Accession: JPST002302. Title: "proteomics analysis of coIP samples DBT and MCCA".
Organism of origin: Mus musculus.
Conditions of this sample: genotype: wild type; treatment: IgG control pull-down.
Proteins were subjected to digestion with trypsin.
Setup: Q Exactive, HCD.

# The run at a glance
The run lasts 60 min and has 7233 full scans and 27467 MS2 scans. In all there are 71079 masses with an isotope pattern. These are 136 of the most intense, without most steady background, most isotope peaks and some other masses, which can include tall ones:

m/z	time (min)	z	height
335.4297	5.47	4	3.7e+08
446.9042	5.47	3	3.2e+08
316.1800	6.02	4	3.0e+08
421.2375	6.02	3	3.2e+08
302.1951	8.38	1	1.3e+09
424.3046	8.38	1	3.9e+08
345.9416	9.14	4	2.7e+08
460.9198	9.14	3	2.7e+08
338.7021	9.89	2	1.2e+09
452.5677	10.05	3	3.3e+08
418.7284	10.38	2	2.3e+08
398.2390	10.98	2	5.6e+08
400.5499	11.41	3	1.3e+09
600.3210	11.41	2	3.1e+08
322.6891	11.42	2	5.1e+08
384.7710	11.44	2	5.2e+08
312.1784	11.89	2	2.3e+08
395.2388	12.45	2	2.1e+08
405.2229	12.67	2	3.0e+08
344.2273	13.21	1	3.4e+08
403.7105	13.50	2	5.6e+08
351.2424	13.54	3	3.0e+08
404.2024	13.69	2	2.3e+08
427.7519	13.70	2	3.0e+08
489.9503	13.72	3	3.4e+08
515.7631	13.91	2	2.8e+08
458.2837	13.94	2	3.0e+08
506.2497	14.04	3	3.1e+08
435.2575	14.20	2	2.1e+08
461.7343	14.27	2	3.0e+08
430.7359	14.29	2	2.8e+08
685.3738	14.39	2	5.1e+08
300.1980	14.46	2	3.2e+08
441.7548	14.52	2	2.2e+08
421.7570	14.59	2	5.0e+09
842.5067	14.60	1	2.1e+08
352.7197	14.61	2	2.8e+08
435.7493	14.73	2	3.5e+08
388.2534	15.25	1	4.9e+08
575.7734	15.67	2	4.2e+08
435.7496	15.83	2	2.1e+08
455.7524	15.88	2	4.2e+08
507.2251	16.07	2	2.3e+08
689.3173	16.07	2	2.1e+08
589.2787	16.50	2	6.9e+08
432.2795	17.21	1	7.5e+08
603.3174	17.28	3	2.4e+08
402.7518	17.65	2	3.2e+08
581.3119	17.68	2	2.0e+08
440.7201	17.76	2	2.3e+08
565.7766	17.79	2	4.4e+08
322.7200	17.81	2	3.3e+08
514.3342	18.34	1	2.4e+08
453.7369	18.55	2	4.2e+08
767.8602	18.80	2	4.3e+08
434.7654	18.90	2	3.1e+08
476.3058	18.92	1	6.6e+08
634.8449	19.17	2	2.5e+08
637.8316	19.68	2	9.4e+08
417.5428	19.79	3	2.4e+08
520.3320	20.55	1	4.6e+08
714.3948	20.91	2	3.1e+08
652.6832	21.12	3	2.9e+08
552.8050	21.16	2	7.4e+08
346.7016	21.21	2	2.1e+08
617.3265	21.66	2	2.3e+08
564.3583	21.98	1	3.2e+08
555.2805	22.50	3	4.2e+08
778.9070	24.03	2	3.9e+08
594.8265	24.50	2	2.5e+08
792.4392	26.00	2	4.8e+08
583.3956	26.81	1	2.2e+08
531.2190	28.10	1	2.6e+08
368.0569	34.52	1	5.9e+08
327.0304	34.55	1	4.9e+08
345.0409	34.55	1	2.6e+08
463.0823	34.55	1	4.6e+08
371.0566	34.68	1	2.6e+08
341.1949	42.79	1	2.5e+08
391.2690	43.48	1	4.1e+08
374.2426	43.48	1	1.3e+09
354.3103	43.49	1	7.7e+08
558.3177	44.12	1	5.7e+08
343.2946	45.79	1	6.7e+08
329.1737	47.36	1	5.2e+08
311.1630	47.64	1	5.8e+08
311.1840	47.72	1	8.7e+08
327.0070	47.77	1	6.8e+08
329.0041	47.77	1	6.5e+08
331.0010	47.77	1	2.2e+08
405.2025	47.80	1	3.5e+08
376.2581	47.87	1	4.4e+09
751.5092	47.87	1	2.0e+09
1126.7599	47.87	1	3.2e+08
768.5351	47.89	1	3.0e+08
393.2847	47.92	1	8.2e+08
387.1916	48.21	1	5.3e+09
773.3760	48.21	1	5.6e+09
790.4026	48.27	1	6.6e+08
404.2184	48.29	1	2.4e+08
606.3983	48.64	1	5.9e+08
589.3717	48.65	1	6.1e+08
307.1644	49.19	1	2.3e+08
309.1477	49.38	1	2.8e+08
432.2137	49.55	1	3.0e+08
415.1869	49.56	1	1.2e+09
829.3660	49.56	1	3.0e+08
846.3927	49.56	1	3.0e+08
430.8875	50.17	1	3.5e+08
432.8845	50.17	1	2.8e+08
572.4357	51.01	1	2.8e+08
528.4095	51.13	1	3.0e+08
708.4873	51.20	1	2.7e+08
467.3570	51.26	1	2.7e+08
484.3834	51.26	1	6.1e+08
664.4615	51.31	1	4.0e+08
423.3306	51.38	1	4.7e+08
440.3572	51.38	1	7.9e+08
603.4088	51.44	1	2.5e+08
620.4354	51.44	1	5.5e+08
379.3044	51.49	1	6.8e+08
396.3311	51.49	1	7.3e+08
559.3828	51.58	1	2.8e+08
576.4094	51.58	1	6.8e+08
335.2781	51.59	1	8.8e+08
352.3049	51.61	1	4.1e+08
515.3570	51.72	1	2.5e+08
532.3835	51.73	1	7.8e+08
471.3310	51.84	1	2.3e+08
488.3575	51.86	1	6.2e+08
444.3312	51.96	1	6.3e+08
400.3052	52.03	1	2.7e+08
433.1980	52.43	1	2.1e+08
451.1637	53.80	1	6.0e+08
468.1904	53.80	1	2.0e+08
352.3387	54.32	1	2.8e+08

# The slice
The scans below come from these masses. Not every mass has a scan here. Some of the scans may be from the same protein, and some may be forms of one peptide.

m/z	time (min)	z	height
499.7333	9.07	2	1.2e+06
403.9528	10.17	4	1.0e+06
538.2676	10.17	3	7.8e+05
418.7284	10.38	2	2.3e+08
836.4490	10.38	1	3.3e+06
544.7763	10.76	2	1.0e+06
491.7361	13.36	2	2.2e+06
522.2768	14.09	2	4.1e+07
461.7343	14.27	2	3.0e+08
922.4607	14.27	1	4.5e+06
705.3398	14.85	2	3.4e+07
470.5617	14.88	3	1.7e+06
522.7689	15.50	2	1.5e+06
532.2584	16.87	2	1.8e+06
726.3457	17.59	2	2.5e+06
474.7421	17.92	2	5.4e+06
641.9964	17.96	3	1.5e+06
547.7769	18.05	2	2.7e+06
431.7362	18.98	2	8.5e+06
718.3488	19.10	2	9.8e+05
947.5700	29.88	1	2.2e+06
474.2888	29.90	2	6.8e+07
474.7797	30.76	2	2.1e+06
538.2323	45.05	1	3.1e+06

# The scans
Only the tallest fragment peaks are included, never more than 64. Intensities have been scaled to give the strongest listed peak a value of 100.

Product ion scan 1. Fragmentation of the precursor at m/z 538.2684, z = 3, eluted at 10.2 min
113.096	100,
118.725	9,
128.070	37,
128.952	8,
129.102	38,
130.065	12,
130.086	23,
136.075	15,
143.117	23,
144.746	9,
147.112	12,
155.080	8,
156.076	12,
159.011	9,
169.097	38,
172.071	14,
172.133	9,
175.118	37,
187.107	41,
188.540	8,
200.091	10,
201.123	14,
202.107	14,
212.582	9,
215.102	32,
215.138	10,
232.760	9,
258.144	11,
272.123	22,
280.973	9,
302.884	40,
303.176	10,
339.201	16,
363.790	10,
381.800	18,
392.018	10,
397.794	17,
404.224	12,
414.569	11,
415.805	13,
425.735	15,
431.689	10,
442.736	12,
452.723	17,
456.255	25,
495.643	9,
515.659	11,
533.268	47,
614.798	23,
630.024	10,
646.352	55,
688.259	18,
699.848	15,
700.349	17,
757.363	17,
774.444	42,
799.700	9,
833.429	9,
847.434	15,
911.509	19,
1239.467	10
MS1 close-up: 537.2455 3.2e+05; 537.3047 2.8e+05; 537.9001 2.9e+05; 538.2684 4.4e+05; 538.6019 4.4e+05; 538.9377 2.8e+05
Ion assignments: [(175.118, "y1"), (303.176, "y2"), (404.224, "y3"), (533.268, "y4"), (646.352, "y5"), (774.444, "y6"), (911.509, "y7"), (456.255, "y7++"), (614.798, "y10++"), (699.848, "y12++"), (757.363, "y13++"), (215.102, "b2"), (272.123, "b3"), (187.107, "a2"), (258.144, "int GLS"), (700.349, "y12++ iso1")]
Leading candidate: VDGLSDDHKIETQR, probability 99%
From: Ras-related GTP-binding protein C (Rragc, Q99K70) (or a close relative)

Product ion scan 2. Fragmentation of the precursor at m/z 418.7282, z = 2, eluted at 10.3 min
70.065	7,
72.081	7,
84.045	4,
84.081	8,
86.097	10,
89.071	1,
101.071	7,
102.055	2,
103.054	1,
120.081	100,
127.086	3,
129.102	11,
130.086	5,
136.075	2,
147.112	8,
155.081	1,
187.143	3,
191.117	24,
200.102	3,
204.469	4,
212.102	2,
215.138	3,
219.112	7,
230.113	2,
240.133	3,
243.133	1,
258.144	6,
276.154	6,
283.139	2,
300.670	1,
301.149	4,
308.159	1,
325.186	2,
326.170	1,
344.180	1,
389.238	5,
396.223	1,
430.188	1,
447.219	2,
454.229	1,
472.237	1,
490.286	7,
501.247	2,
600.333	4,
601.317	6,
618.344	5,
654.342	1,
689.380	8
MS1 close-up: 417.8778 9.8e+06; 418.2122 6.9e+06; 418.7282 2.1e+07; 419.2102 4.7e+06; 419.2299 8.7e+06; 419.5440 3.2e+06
Ion assignments: [(147.112, "y1"), (276.154, "y2"), (389.238, "y3"), (490.286, "y4"), (618.344, "y5"), (689.380, "y6"), (219.112, "b2"), (129.102, "y1-H2O"), (130.086, "y1-NH3"), (258.144, "y2-H2O"), (600.333, "y5-H2O"), (601.317, "y5-NH3"), (300.670, "y5-H2O++"), (191.117, "a2"), (187.143, "int TL-CO"), (200.102, "int AQ"), (212.102, "int QT-H2O"), (215.138, "int TL"), (230.113, "int QT"), (243.133, "int LE"), (283.139, "int AQT-H2O"), (301.149, "int AQT"), (326.170, "int TLE-H2O"), (344.180, "int TLE"), (472.237, "int QTLE"), (84.045, "imm(E-H2O)"), (84.081, "imm(K-NH3)"), (86.097, "imm(L/I)"), (101.071, "imm(Q)"), (102.055, "imm(E)"), (120.081, "imm(F)")]
Leading candidate: FAQTLEK, probability 99%
From: Isocitrate dehydrogenase [NADP], mitochondrial (Idh2, P54071)

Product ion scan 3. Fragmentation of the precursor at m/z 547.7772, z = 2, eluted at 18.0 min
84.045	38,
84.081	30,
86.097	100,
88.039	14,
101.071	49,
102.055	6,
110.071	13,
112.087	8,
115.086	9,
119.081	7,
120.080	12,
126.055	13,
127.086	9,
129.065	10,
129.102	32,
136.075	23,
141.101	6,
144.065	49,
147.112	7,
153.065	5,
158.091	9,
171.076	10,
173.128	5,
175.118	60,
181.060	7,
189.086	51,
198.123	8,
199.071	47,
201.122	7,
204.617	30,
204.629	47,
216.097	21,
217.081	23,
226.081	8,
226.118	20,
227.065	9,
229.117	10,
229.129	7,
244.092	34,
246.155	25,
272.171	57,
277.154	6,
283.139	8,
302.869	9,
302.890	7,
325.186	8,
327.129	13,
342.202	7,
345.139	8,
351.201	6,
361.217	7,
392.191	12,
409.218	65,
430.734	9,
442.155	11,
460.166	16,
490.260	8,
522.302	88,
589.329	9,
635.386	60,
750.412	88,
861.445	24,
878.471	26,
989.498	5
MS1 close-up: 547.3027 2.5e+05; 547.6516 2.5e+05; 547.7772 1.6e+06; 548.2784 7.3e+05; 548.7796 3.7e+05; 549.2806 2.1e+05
Ion assignments: [(175.118, "y1"), (246.155, "y2"), (409.218, "y3"), (522.302, "y4"), (635.386, "y5"), (750.412, "y6"), (878.471, "y7"), (490.260, "y8++"), (217.081, "b2"), (345.139, "b3"), (460.166, "b4"), (158.091, "y1-NH3"), (229.129, "y2-NH3"), (392.191, "y3-NH3"), (861.445, "y7-NH3"), (430.734, "y7-H2O++"), (199.071, "b2-H2O"), (327.129, "b3-H2O"), (442.155, "b4-H2O"), (88.039, "a1"), (189.086, "a2"), (201.122, "int DI-CO"), (216.097, "int QD-CO"), (229.117, "int DI"), (244.092, "int QD"), (277.154, "int LY"), (342.202, "int DIL"), (84.045, "imm(Q-NH3)"), (86.097, "imm(L/I)"), (101.071, "imm(Q)"), (112.087, "imm(R-NH3)"), (136.075, "imm(Y)")]
Leading candidate: DTQDILYAR, probability 99%
From: Citramalyl-CoA lyase, mitochondrial (Clybl, Q8R4N0)

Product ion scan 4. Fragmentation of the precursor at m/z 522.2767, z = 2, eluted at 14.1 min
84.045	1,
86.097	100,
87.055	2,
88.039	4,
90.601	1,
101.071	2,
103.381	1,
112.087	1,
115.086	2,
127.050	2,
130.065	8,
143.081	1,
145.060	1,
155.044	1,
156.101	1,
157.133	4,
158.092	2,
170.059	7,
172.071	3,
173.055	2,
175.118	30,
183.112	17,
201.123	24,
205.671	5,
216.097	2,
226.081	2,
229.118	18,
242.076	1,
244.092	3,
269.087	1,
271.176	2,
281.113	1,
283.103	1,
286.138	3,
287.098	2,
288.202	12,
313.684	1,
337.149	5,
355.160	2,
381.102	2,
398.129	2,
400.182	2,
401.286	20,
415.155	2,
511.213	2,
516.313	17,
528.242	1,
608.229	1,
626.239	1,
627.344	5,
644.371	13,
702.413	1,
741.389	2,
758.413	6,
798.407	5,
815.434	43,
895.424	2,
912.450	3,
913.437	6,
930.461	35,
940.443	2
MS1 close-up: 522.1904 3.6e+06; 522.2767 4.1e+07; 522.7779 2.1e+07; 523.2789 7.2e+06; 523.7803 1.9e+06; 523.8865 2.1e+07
Ion assignments: [(175.118, "y1"), (288.202, "y2"), (401.286, "y3"), (516.313, "y4"), (644.371, "y5"), (758.413, "y6"), (815.434, "y7"), (930.461, "y8"), (229.118, "b2"), (286.138, "b3"), (400.182, "b4"), (528.242, "b5"), (158.092, "y1-NH3"), (271.176, "y2-NH3"), (627.344, "y5-NH3"), (313.684, "y5-H2O++"), (741.389, "y6-NH3"), (798.407, "y7-NH3"), (912.450, "y8-H2O"), (913.437, "y8-NH3"), (511.213, "b5-NH3"), (626.239, "b6-NH3"), (201.123, "a2"), (145.060, "int DG-CO"), (172.071, "int GN"), (173.055, "int DG"), (216.097, "int QD-CO"), (244.092, "int QD"), (287.098, "int DGN"), (415.155, "int DGNQ"), (84.045, "imm(Q-NH3)"), (86.097, "imm(L/I)"), (87.055, "imm(N)"), (88.039, "imm(D)"), (101.071, "imm(Q)"), (112.087, "imm(R-NH3)")]
Leading candidate: LDGNQDLIR, probability 99%
From: Isocitrate dehydrogenase [NADP], mitochondrial (Idh2, P54071)

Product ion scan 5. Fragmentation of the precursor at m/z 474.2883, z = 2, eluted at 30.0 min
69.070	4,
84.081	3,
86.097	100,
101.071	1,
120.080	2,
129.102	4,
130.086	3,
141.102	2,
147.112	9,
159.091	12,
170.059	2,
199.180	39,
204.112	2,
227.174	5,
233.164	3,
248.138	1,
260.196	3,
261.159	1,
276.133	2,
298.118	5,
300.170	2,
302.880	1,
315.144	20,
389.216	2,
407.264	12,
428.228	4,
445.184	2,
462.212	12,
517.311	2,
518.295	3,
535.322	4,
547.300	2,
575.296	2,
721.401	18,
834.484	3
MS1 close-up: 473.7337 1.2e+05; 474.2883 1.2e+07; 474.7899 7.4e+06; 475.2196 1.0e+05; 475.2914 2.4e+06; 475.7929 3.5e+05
Ion assignments: [(147.112, "y1"), (260.196, "y2"), (407.264, "y3"), (535.322, "y4"), (721.401, "y5"), (834.484, "y6"), (227.174, "b2"), (129.102, "y1-H2O"), (130.086, "y1-NH3"), (517.311, "y4-H2O"), (518.295, "y4-NH3"), (199.180, "a2"), (233.164, "int FI-CO"), (248.138, "int QF-CO"), (261.159, "int FI"), (276.133, "int QF"), (300.170, "int IW"), (315.144, "int WQ"), (389.216, "int QFI"), (428.228, "int IWQ"), (462.212, "int WQF"), (575.296, "int IWQF"), (84.081, "imm(K-NH3)"), (86.097, "imm(L/I)"), (101.071, "imm(Q)"), (120.080, "imm(F)"), (159.091, "imm(W)")]
Leading candidate: IIWQFIK, probability 95%
From: Isocitrate dehydrogenase [NADP], mitochondrial (Idh2, P54071) (or a close relative)

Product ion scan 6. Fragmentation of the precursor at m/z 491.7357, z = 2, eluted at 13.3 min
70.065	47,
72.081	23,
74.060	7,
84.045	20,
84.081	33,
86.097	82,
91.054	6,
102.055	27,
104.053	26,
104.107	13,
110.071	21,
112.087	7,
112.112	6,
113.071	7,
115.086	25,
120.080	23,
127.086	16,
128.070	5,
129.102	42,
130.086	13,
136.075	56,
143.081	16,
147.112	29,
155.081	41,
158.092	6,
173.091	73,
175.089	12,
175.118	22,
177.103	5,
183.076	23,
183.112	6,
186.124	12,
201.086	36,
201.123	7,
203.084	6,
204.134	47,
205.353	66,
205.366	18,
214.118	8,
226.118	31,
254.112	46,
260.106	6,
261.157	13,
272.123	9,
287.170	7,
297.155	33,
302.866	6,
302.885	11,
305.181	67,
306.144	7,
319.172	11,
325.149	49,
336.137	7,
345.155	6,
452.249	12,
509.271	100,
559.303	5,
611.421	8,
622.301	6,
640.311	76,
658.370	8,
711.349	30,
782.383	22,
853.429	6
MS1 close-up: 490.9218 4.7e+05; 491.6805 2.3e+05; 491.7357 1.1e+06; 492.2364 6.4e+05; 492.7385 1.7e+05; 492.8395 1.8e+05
Ion assignments: [(147.112, "y1"), (204.134, "y2"), (305.181, "y3"), (452.249, "y4"), (509.271, "y5"), (640.311, "y6"), (711.349, "y7"), (782.383, "y8"), (853.429, "y9"), (201.086, "b2"), (272.123, "b3"), (129.102, "y1-H2O"), (130.086, "y1-NH3"), (186.124, "y2-H2O"), (287.170, "y3-H2O"), (622.301, "y6-H2O"), (183.076, "b2-H2O"), (254.112, "b3-H2O"), (325.149, "b4-H2O"), (102.055, "a1"), (173.091, "a2"), (115.086, "int AA-CO"), (143.081, "int AA"), (175.089, "int AM-CO"), (203.084, "int AM"), (214.118, "int AAA"), (260.106, "int AMG"), (306.144, "int GFT"), (336.137, "int MGF"), (74.060, "imm(T)"), (84.045, "imm(E-H2O)"), (84.081, "imm(K-NH3)"), (104.053, "imm(M)"), (120.080, "imm(F)")]
Leading candidate: EAAAMGFTGK, probability 99%
From: Citramalyl-CoA lyase, mitochondrial (Clybl, Q8R4N0)

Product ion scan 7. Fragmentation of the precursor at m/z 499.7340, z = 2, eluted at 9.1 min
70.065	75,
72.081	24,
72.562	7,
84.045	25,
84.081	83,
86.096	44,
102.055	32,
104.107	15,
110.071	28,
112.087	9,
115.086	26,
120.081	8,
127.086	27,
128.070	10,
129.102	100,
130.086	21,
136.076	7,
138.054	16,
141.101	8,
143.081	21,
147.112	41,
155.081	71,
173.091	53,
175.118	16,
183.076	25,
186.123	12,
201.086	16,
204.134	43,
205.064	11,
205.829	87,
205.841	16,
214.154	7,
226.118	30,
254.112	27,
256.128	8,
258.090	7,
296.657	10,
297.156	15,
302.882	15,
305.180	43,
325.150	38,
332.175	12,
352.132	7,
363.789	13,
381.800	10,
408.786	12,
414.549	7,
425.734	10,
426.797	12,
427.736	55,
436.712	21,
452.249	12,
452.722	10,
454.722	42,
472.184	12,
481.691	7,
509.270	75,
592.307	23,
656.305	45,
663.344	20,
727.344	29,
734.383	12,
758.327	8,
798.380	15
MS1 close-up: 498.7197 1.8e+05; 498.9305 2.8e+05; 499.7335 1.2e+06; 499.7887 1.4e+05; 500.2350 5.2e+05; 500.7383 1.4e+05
Against scan 6, the neutral mass is about 16.00 Da heavier. Recurring here: scan 6's b2, y1, y2, y3, y4 and y5. Shifted by that mass: scan 6's y6 to 656.305, y7 to 727.344, y8 to 798.380.
Ion assignments: [(147.112, "y1"), (204.134, "y2"), (305.180, "y3"), (452.249, "y4"), (509.270, "y5"), (656.305, "y6"), (727.344, "y7"), (798.380, "y8"), (201.086, "b2"), (129.102, "y1-H2O"), (130.086, "y1-NH3"), (186.123, "y2-H2O"), (592.307, "y6-CH4SO"), (663.344, "y7-CH4SO"), (734.383, "y8-CH4SO"), (183.076, "b2-H2O"), (254.112, "b3-H2O"), (325.150, "b4-H2O"), (472.184, "b5-H2O"), (102.055, "a1"), (173.091, "a2"), (352.132, "int M(ox)GF"), (84.045, "imm(E-H2O)"), (84.081, "imm(K-NH3)"), (120.081, "imm(F)")]
Leading candidate: EAAAM(ox)GFTGK, probability 99%
From: Citramalyl-CoA lyase, mitochondrial (Clybl, Q8R4N0)

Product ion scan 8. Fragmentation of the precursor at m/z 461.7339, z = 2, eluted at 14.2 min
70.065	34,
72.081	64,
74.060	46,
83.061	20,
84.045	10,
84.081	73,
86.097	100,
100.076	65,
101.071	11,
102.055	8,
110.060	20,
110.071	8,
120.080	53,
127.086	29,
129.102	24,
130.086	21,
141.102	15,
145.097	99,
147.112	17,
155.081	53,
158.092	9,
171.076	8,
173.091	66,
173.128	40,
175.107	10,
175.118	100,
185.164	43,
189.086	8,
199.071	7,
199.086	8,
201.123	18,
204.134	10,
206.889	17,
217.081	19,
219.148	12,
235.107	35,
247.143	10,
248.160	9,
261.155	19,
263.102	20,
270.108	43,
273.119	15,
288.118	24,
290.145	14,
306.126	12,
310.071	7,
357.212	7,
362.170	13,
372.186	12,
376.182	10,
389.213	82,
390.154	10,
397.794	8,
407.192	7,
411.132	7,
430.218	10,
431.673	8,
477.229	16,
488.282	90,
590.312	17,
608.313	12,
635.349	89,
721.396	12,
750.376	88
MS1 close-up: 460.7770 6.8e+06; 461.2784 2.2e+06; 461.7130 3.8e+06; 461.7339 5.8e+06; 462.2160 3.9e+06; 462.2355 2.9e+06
Ion assignments: [(175.118, "y1"), (290.145, "y2"), (389.213, "y3"), (488.282, "y4"), (635.349, "y5"), (750.376, "y6"), (173.091, "b2"), (288.118, "b3"), (158.092, "y1-NH3"), (273.119, "y2-NH3"), (372.186, "y3-NH3"), (155.081, "b2-H2O"), (270.108, "b3-H2O"), (145.097, "a2"), (189.086, "int TD-CO"), (199.071, "int TD-H2O"), (217.081, "int TD"), (219.148, "int FV-CO"), (235.107, "int DF-CO"), (247.143, "int FV"), (263.102, "int DF"), (362.170, "int DFV"), (72.081, "imm(V)"), (74.060, "imm(T)"), (120.080, "imm(F)")]
Leading candidate: ATDFVVDR, probability 99%
From: Isocitrate dehydrogenase [NADP], mitochondrial (Idh2, P54071)

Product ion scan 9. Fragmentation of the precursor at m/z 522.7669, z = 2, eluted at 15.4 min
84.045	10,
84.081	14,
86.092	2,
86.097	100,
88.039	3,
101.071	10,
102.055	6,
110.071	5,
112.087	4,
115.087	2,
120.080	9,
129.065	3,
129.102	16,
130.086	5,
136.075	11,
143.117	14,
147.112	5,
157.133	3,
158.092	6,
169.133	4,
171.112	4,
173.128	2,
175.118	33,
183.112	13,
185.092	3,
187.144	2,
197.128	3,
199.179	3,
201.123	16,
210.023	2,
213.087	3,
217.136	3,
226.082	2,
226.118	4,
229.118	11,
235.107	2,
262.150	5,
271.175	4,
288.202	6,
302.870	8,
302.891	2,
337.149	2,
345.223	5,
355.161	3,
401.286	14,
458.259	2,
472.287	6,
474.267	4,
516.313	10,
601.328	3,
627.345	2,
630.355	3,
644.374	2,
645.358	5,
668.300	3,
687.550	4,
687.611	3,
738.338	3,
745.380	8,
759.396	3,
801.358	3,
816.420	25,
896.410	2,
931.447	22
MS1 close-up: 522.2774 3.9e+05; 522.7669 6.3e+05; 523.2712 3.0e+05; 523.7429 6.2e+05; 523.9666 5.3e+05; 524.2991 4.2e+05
Relative to scan 4, the neutral mass is about 0.98 Da heavier. Shared peaks include scan 4's b2, y1, y2, y3 and y4. Shifted by that mass: that scan's y5 to 645.358, y6 to 759.396, y7 to 816.420, y8 to 931.447.
Ion assignments: [(175.118, "y1"), (288.202, "y2"), (401.286, "y3"), (516.313, "y4"), (645.358, "y5"), (759.396, "y6"), (816.420, "y7"), (931.447, "y8"), (229.118, "b2"), (158.092, "y1-NH3"), (271.175, "y2-NH3"), (627.345, "y5-H2O"), (201.123, "a2"), (86.097, "imm(L/I)"), (88.039, "imm(D)"), (112.087, "imm(R-NH3)")]
Leading candidate: LDGNQ(deam)DLIR, probability 65% / LDGN(deam)QDLIR, probability 35%
Positional isomers that this scan does not fully resolve.
From: Isocitrate dehydrogenase [NADP], mitochondrial (Idh2, P54071)

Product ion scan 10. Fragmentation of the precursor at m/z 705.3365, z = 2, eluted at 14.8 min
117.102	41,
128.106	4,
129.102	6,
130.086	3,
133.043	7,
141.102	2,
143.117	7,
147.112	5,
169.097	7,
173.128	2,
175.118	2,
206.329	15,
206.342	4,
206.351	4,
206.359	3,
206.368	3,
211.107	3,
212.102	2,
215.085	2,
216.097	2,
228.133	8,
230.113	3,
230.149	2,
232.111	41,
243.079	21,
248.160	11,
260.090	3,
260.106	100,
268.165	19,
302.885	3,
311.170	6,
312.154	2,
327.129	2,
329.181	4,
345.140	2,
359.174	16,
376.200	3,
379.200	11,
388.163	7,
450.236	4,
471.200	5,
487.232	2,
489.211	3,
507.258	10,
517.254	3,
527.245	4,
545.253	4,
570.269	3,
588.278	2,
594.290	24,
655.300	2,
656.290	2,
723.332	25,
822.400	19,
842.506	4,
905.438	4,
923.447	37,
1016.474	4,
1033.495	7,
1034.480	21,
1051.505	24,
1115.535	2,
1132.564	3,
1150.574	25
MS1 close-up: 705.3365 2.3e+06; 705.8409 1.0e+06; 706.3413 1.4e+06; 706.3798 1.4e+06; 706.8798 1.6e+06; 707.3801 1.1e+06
Ion assignments: [(147.112, "y1"), (248.160, "y2"), (379.200, "y3"), (450.236, "y4"), (507.258, "y5"), (594.290, "y6"), (723.332, "y7"), (822.400, "y8"), (923.447, "y9"), (1051.505, "y10"), (1150.574, "y11"), (260.106, "b2"), (359.174, "b3"), (487.232, "b4"), (588.278, "b5"), (129.102, "y1-H2O"), (130.086, "y1-NH3"), (230.149, "y2-H2O"), (905.438, "y9-H2O"), (1033.495, "y10-H2O"), (1034.480, "y10-NH3"), (517.254, "y10-H2O++"), (1132.564, "y11-H2O"), (570.269, "b5-H2O"), (232.111, "a2"), (212.102, "int QT-H2O"), (216.097, "int SGA"), (228.133, "int VQ"), (230.113, "int QT"), (311.170, "int VQT-H2O"), (329.181, "int VQT"), (345.140, "int ESGA"), (388.163, "int C(cam)VQ"), (489.211, "int C(cam)VQT"), (133.043, "imm(C(cam))")]
Leading candidate: VC(cam)VQTVESGAMTK, probability 90%
From: Isocitrate dehydrogenase [NADP], mitochondrial (Idh2, P54071)

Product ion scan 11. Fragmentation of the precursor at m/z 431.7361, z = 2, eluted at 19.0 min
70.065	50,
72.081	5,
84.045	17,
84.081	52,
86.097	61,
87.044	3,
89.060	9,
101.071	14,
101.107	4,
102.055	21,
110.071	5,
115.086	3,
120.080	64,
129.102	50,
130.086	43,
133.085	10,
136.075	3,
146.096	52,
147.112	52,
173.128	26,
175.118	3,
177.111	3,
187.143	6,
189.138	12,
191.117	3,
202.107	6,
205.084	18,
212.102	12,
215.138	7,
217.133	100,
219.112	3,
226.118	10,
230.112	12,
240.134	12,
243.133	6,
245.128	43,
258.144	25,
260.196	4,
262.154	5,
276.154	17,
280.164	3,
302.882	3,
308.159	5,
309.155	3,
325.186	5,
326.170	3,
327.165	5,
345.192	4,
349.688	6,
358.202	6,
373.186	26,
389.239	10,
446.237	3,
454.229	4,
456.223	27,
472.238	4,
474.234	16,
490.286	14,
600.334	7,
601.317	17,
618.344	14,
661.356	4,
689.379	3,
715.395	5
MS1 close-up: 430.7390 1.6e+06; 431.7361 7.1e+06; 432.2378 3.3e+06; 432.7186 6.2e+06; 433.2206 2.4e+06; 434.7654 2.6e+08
Against scan 2, the neutral mass is about 26.02 Da heavier. Recurring here: scan 2's y1, y2, y3, y4, y5 and y6. Moved by the same mass: scan 2's b2 to 245.128.
Ion assignments: [(147.112, "y1"), (276.154, "y2"), (389.239, "y3"), (490.286, "y4"), (618.344, "y5"), (689.379, "y6"), (345.192, "y6++"), (245.128, "b2"), (373.186, "b3"), (474.234, "b4"), (129.102, "y1-H2O"), (130.086, "y1-NH3"), (258.144, "y2-H2O"), (600.334, "y5-H2O"), (601.317, "y5-NH3"), (456.223, "b4-H2O"), (146.096, "a1"), (217.133, "a2"), (446.237, "a4"), (187.143, "int TL-CO"), (212.102, "int QT-H2O"), (215.138, "int TL"), (230.112, "int QT"), (243.133, "int LE"), (472.238, "int QTLE"), (84.045, "imm(E-H2O)"), (84.081, "imm(K-NH3)"), (86.097, "imm(L/I)"), (101.071, "imm(Q)"), (101.107, "imm(K)"), (102.055, "imm(E)"), (120.080, "imm(F)")]
Leading candidate: (+26)-FAQTLEK, probability 85%
From: Isocitrate dehydrogenase [NADP], mitochondrial (Idh2, P54071)

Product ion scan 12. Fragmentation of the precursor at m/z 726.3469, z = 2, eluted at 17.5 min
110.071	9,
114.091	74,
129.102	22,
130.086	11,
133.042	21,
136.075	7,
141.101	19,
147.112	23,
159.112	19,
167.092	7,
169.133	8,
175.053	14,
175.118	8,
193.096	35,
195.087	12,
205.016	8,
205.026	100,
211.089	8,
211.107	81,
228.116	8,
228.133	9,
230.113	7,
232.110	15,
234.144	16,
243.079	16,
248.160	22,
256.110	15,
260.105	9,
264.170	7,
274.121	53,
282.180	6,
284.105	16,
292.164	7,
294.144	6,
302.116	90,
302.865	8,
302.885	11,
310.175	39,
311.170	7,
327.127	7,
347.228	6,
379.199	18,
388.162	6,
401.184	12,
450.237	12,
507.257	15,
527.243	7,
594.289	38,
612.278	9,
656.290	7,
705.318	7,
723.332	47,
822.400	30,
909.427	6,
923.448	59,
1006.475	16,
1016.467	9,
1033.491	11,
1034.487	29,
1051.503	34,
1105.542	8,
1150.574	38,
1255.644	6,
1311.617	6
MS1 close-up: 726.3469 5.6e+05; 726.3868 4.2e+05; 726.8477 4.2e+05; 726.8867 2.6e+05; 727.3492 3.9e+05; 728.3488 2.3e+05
Against scan 10, the neutral mass is about 42.02 Da heavier. Recurring here: that scan's y4, y5, y6, y7, y8, y9, y10 and y11. Shifted by that mass: scan 10's b3 to 401.184.
Ion assignments: [(147.112, "y1"), (248.160, "y2"), (379.199, "y3"), (450.237, "y4"), (507.257, "y5"), (594.289, "y6"), (723.332, "y7"), (822.400, "y8"), (923.448, "y9"), (1051.503, "y10"), (1150.574, "y11"), (302.116, "b2"), (401.184, "b3"), (129.102, "y1-H2O"), (130.086, "y1-NH3"), (705.318, "y7-H2O"), (1033.491, "y10-H2O"), (1034.487, "y10-NH3"), (284.105, "b2-H2O"), (612.278, "b5-H2O"), (114.091, "a1"), (274.121, "a2"), (228.133, "int VQ"), (230.113, "int QT"), (232.110, "int C(cam)V-CO"), (260.105, "int C(cam)V"), (388.162, "int C(cam)VQ"), (133.042, "imm(C(cam))")]
Leading candidate: (ac)-VC(cam)VQTVESGAMTK, probability 80%
From: Isocitrate dehydrogenase [NADP], mitochondrial (Idh2, P54071), if the peptide is right

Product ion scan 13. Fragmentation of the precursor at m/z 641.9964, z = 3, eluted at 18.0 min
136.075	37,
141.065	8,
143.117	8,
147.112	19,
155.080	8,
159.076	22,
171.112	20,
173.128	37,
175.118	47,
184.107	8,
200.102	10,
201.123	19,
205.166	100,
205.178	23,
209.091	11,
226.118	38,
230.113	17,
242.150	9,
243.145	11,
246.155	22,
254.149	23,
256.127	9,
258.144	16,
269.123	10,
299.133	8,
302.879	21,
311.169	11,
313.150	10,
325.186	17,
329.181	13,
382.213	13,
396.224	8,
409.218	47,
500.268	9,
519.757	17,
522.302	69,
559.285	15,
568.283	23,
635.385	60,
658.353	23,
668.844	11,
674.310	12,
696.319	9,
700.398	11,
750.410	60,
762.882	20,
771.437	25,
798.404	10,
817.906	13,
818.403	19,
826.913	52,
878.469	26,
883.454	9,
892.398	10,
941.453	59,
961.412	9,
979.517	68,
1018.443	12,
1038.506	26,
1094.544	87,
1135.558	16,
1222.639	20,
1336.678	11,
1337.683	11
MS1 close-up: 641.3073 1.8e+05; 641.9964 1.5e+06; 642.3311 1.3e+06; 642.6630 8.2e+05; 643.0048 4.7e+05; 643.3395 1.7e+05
Compared with scan 3, the neutral mass is about 829.43 Da heavier. The peaks in common include scan 3's y1, y2, y3, y4, y5, y6 and y7.
Ion assignments: [(175.118, "y1"), (246.155, "y2"), (409.218, "y3"), (522.302, "y4"), (635.385, "y5"), (750.410, "y6"), (878.469, "y7"), (979.517, "y8"), (1094.544, "y9"), (1222.639, "y10"), (1336.678, "y11"), (668.844, "y11++"), (762.882, "y13++"), (798.404, "y14++"), (826.913, "y15++"), (883.454, "y16++"), (159.076, "b2"), (329.181, "b4"), (817.906, "y15-H2O++"), (818.403, "y15-NH3++"), (141.065, "b2-H2O"), (254.149, "b3-H2O"), (311.169, "b4-H2O"), (143.117, "int IG-CO"), (171.112, "int IG"), (173.128, "int SI-CO"), (201.123, "int SI"), (230.113, "int TQ"), (242.150, "int IGA"), (243.145, "int NK"), (258.144, "int SIG"), (136.075, "imm(Y)"), (1337.683, "y11 iso1")]
Leading candidate: ASIGATSNKDTQDILYAR, probability 99%
From: Citramalyl-CoA lyase, mitochondrial (Clybl, Q8R4N0)

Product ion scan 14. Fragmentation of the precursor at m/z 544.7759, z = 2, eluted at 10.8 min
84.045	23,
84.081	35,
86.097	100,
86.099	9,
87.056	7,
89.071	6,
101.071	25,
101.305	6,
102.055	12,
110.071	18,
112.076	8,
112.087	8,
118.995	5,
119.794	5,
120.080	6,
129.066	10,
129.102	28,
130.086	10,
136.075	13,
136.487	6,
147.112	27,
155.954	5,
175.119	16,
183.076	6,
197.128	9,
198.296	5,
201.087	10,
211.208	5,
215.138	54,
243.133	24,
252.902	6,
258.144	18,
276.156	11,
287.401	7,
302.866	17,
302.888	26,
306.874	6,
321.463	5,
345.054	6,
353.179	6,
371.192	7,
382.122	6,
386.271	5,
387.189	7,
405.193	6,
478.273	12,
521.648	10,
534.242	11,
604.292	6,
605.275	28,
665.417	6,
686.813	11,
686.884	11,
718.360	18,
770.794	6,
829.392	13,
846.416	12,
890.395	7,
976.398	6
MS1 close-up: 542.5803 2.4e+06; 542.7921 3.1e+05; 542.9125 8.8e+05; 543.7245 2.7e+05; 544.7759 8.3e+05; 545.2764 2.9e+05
Ion assignments: [(147.112, "y1"), (276.156, "y2"), (405.193, "y3"), (534.242, "y4"), (605.275, "y5"), (718.360, "y6"), (846.416, "y7"), (243.133, "b2"), (371.192, "b3"), (129.102, "y1-H2O"), (130.086, "y1-NH3"), (258.144, "y2-H2O"), (387.189, "y3-H2O"), (829.392, "y7-NH3"), (353.179, "b3-H2O"), (215.138, "a2"), (183.076, "int AE-H2O"), (201.087, "int AE"), (84.045, "imm(E-H2O)"), (84.081, "imm(K-NH3)"), (86.097, "imm(L/I)"), (101.071, "imm(Q)"), (102.055, "imm(E)")]
Leading candidate: LEQIAEEQ(deam)K, probability 99%
From: RNA-binding protein Raly (Raly, Q64012)

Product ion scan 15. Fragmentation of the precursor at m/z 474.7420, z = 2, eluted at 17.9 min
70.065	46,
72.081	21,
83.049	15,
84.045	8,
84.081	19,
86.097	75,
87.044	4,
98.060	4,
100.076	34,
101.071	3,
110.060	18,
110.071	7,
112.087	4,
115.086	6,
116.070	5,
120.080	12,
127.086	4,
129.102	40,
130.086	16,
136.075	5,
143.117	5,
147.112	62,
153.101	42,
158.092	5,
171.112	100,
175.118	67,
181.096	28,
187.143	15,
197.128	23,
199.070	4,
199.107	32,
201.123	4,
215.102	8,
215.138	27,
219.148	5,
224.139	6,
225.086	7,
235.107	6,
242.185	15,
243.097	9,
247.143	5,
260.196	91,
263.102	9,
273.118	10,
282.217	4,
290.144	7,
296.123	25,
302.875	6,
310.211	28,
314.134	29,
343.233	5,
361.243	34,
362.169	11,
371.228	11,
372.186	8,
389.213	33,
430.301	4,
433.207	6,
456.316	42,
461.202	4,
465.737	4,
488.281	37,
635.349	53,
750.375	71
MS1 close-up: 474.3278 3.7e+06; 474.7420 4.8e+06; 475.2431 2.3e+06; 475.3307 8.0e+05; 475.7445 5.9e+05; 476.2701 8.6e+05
Compared with scan 8, this peptide measures about 26.02 Da heavier. Recurring here: that scan's y1, y2, y3, y4, y5 and y6. Moved by the same mass: that scan's b2 to 199.107, b3 to 314.134.
Ion assignments: [(175.118, "y1"), (290.144, "y2"), (389.213, "y3"), (488.281, "y4"), (635.349, "y5"), (750.375, "y6"), (98.060, "b1"), (199.107, "b2"), (314.134, "b3"), (461.202, "b4"), (158.092, "y1-NH3"), (273.118, "y2-NH3"), (372.186, "y3-NH3"), (181.096, "b2-H2O"), (296.123, "b3-H2O"), (70.065, "a1"), (171.112, "a2"), (433.207, "a4"), (465.737, "precursor-H2O++"), (215.102, "int VD"), (219.148, "int FV-CO"), (235.107, "int DF-CO"), (247.143, "int FV"), (263.102, "int DF"), (362.169, "int DFV"), (72.081, "imm(V)"), (112.087, "imm(R-NH3)"), (120.080, "imm(F)")]
Leading candidate: (+26)-ATDFVVDR, probability 85%
From: Isocitrate dehydrogenase [NADP], mitochondrial (Idh2, P54071)

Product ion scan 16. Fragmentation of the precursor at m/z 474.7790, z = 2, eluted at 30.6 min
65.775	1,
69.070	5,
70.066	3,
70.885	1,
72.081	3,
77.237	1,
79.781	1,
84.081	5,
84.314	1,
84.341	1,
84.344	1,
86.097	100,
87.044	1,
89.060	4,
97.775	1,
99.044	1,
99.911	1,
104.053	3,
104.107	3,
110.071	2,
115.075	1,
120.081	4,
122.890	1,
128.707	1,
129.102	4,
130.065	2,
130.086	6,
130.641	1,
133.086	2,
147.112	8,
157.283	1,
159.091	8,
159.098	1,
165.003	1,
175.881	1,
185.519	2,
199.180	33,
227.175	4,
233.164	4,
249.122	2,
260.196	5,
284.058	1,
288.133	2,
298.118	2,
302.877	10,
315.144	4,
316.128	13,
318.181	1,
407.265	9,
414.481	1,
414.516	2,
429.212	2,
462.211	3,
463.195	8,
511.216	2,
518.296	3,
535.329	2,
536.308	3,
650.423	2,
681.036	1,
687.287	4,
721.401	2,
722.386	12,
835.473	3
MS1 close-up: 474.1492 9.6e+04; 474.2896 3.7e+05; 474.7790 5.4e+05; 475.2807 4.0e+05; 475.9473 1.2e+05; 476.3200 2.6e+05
Against scan 5, the neutral mass is about 0.98 Da heavier. The peaks in common include scan 5's b2, y1, y2 and y3. Moved by the same mass: scan 5's y4 to 536.308, y5 to 722.386, y6 to 835.473.
Ion assignments: [(147.112, "y1"), (260.196, "y2"), (407.265, "y3"), (536.308, "y4"), (722.386, "y5"), (835.473, "y6"), (227.175, "b2"), (129.102, "y1-H2O"), (130.086, "y1-NH3"), (518.296, "y4-H2O"), (199.180, "a2"), (288.133, "int WQ(deam)-CO"), (316.128, "int WQ(deam)"), (429.212, "int IWQ(deam)"), (463.195, "int WQ(deam)F"), (84.081, "imm(K-NH3)"), (86.097, "imm(L/I)"), (120.081, "imm(F)"), (159.091, "imm(W)")]
Leading candidate: IIWQ(deam)FIK, probability 99%
From: Isocitrate dehydrogenase [NADP], mitochondrial (Idh2, P54071) (or a close relative)

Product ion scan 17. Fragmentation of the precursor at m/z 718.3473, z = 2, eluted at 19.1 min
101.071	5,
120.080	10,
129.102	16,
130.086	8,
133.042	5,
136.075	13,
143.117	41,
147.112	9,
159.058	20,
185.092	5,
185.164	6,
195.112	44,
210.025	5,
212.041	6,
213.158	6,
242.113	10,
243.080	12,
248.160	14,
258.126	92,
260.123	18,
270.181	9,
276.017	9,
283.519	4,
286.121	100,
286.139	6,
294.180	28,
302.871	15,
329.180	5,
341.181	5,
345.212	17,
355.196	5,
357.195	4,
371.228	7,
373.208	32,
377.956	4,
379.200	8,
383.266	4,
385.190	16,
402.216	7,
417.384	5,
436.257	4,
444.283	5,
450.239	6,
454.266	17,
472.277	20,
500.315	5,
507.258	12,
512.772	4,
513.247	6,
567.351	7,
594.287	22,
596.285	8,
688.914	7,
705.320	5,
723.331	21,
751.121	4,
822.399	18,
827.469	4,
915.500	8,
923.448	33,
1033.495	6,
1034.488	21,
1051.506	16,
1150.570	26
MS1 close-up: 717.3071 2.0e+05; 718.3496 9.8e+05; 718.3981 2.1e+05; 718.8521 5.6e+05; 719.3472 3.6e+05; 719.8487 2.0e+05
Against scan 10, the neutral mass is about 26.02 Da heavier. The peaks in common include scan 10's y4, y5, y6, y7, y8, y9, y10 and y11. Moved by the same mass: scan 10's b2 to 286.121, b3 to 385.190, b4 to 513.247.
Ion assignments: [(147.112, "y1"), (248.160, "y2"), (379.200, "y3"), (450.239, "y4"), (507.258, "y5"), (594.287, "y6"), (723.331, "y7"), (822.399, "y8"), (923.448, "y9"), (1051.506, "y10"), (1150.570, "y11"), (286.121, "b2"), (385.190, "b3"), (513.247, "b4"), (129.102, "y1-H2O"), (130.086, "y1-NH3"), (705.320, "y7-H2O"), (1033.495, "y10-H2O"), (1034.488, "y10-NH3"), (596.285, "b5-H2O"), (258.126, "a2"), (357.195, "a3"), (329.180, "int VQT"), (101.071, "imm(Q)"), (133.042, "imm(C(cam))")]
Leading candidate: (+26)-VC(cam)VQTVESGAMTK, probability 90%
From: Isocitrate dehydrogenase [NADP], mitochondrial (Idh2, P54071)

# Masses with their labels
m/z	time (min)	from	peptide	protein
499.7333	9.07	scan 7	EAAAM(ox)GFTGK	Clybl
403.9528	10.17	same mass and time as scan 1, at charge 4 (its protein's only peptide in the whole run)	VDGLSDDHKIETQR	Rragc (or a close relative) (rests on one peptide)
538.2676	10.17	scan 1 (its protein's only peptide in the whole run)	VDGLSDDHKIETQR	Rragc (or a close relative) (rests on one peptide)
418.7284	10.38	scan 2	FAQTLEK	Idh2
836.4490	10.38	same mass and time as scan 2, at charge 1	FAQTLEK	Idh2
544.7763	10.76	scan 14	LEQIAEEQ(deam)K	Raly
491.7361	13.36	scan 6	EAAAMGFTGK	Clybl
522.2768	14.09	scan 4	LDGNQDLIR	Idh2
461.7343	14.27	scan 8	ATDFVVDR	Idh2
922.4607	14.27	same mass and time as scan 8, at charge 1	ATDFVVDR	Idh2
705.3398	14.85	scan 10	VC(cam)VQTVESGAMTK	Idh2
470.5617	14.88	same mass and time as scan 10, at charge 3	VC(cam)VQTVESGAMTK	Idh2
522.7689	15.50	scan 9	LDGNQ(deam)DLIR (site uncertain)	Idh2
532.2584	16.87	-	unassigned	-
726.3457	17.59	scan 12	(ac)-VC(cam)VQTVESGAMTK (uncertain)	Idh2, if the peptide is right
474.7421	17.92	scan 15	(+26)-ATDFVVDR	Idh2
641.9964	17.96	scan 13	ASIGATSNKDTQDILYAR	Clybl
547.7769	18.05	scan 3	DTQDILYAR	Clybl
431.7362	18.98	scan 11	(+26)-FAQTLEK	Idh2
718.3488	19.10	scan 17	(+26)-VC(cam)VQTVESGAMTK	Idh2
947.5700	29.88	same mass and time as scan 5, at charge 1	IIWQFIK	Idh2 (or a close relative)
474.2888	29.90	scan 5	IIWQFIK	Idh2 (or a close relative)
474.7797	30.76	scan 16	IIWQ(deam)FIK	Idh2 (or a close relative)
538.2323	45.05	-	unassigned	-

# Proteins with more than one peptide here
- Scans 2, 4, 5, 8, 9, 10, 11, 15, 16 and 17: 5 peptides of Isocitrate dehydrogenase [NADP], mitochondrial (Idh2, P54071). These scans cover residues 61-67, 181-188 and 385-413 of its 452 residues. 1 of the peptides could also come from a close relative. Scan 12 may belong here too.
- Scans 3, 6, 7 and 13: 3 peptides of Citramalyl-CoA lyase, mitochondrial (Clybl, Q8R4N0). These scans cover residues 207-224 and 258-267 of its 338 residues.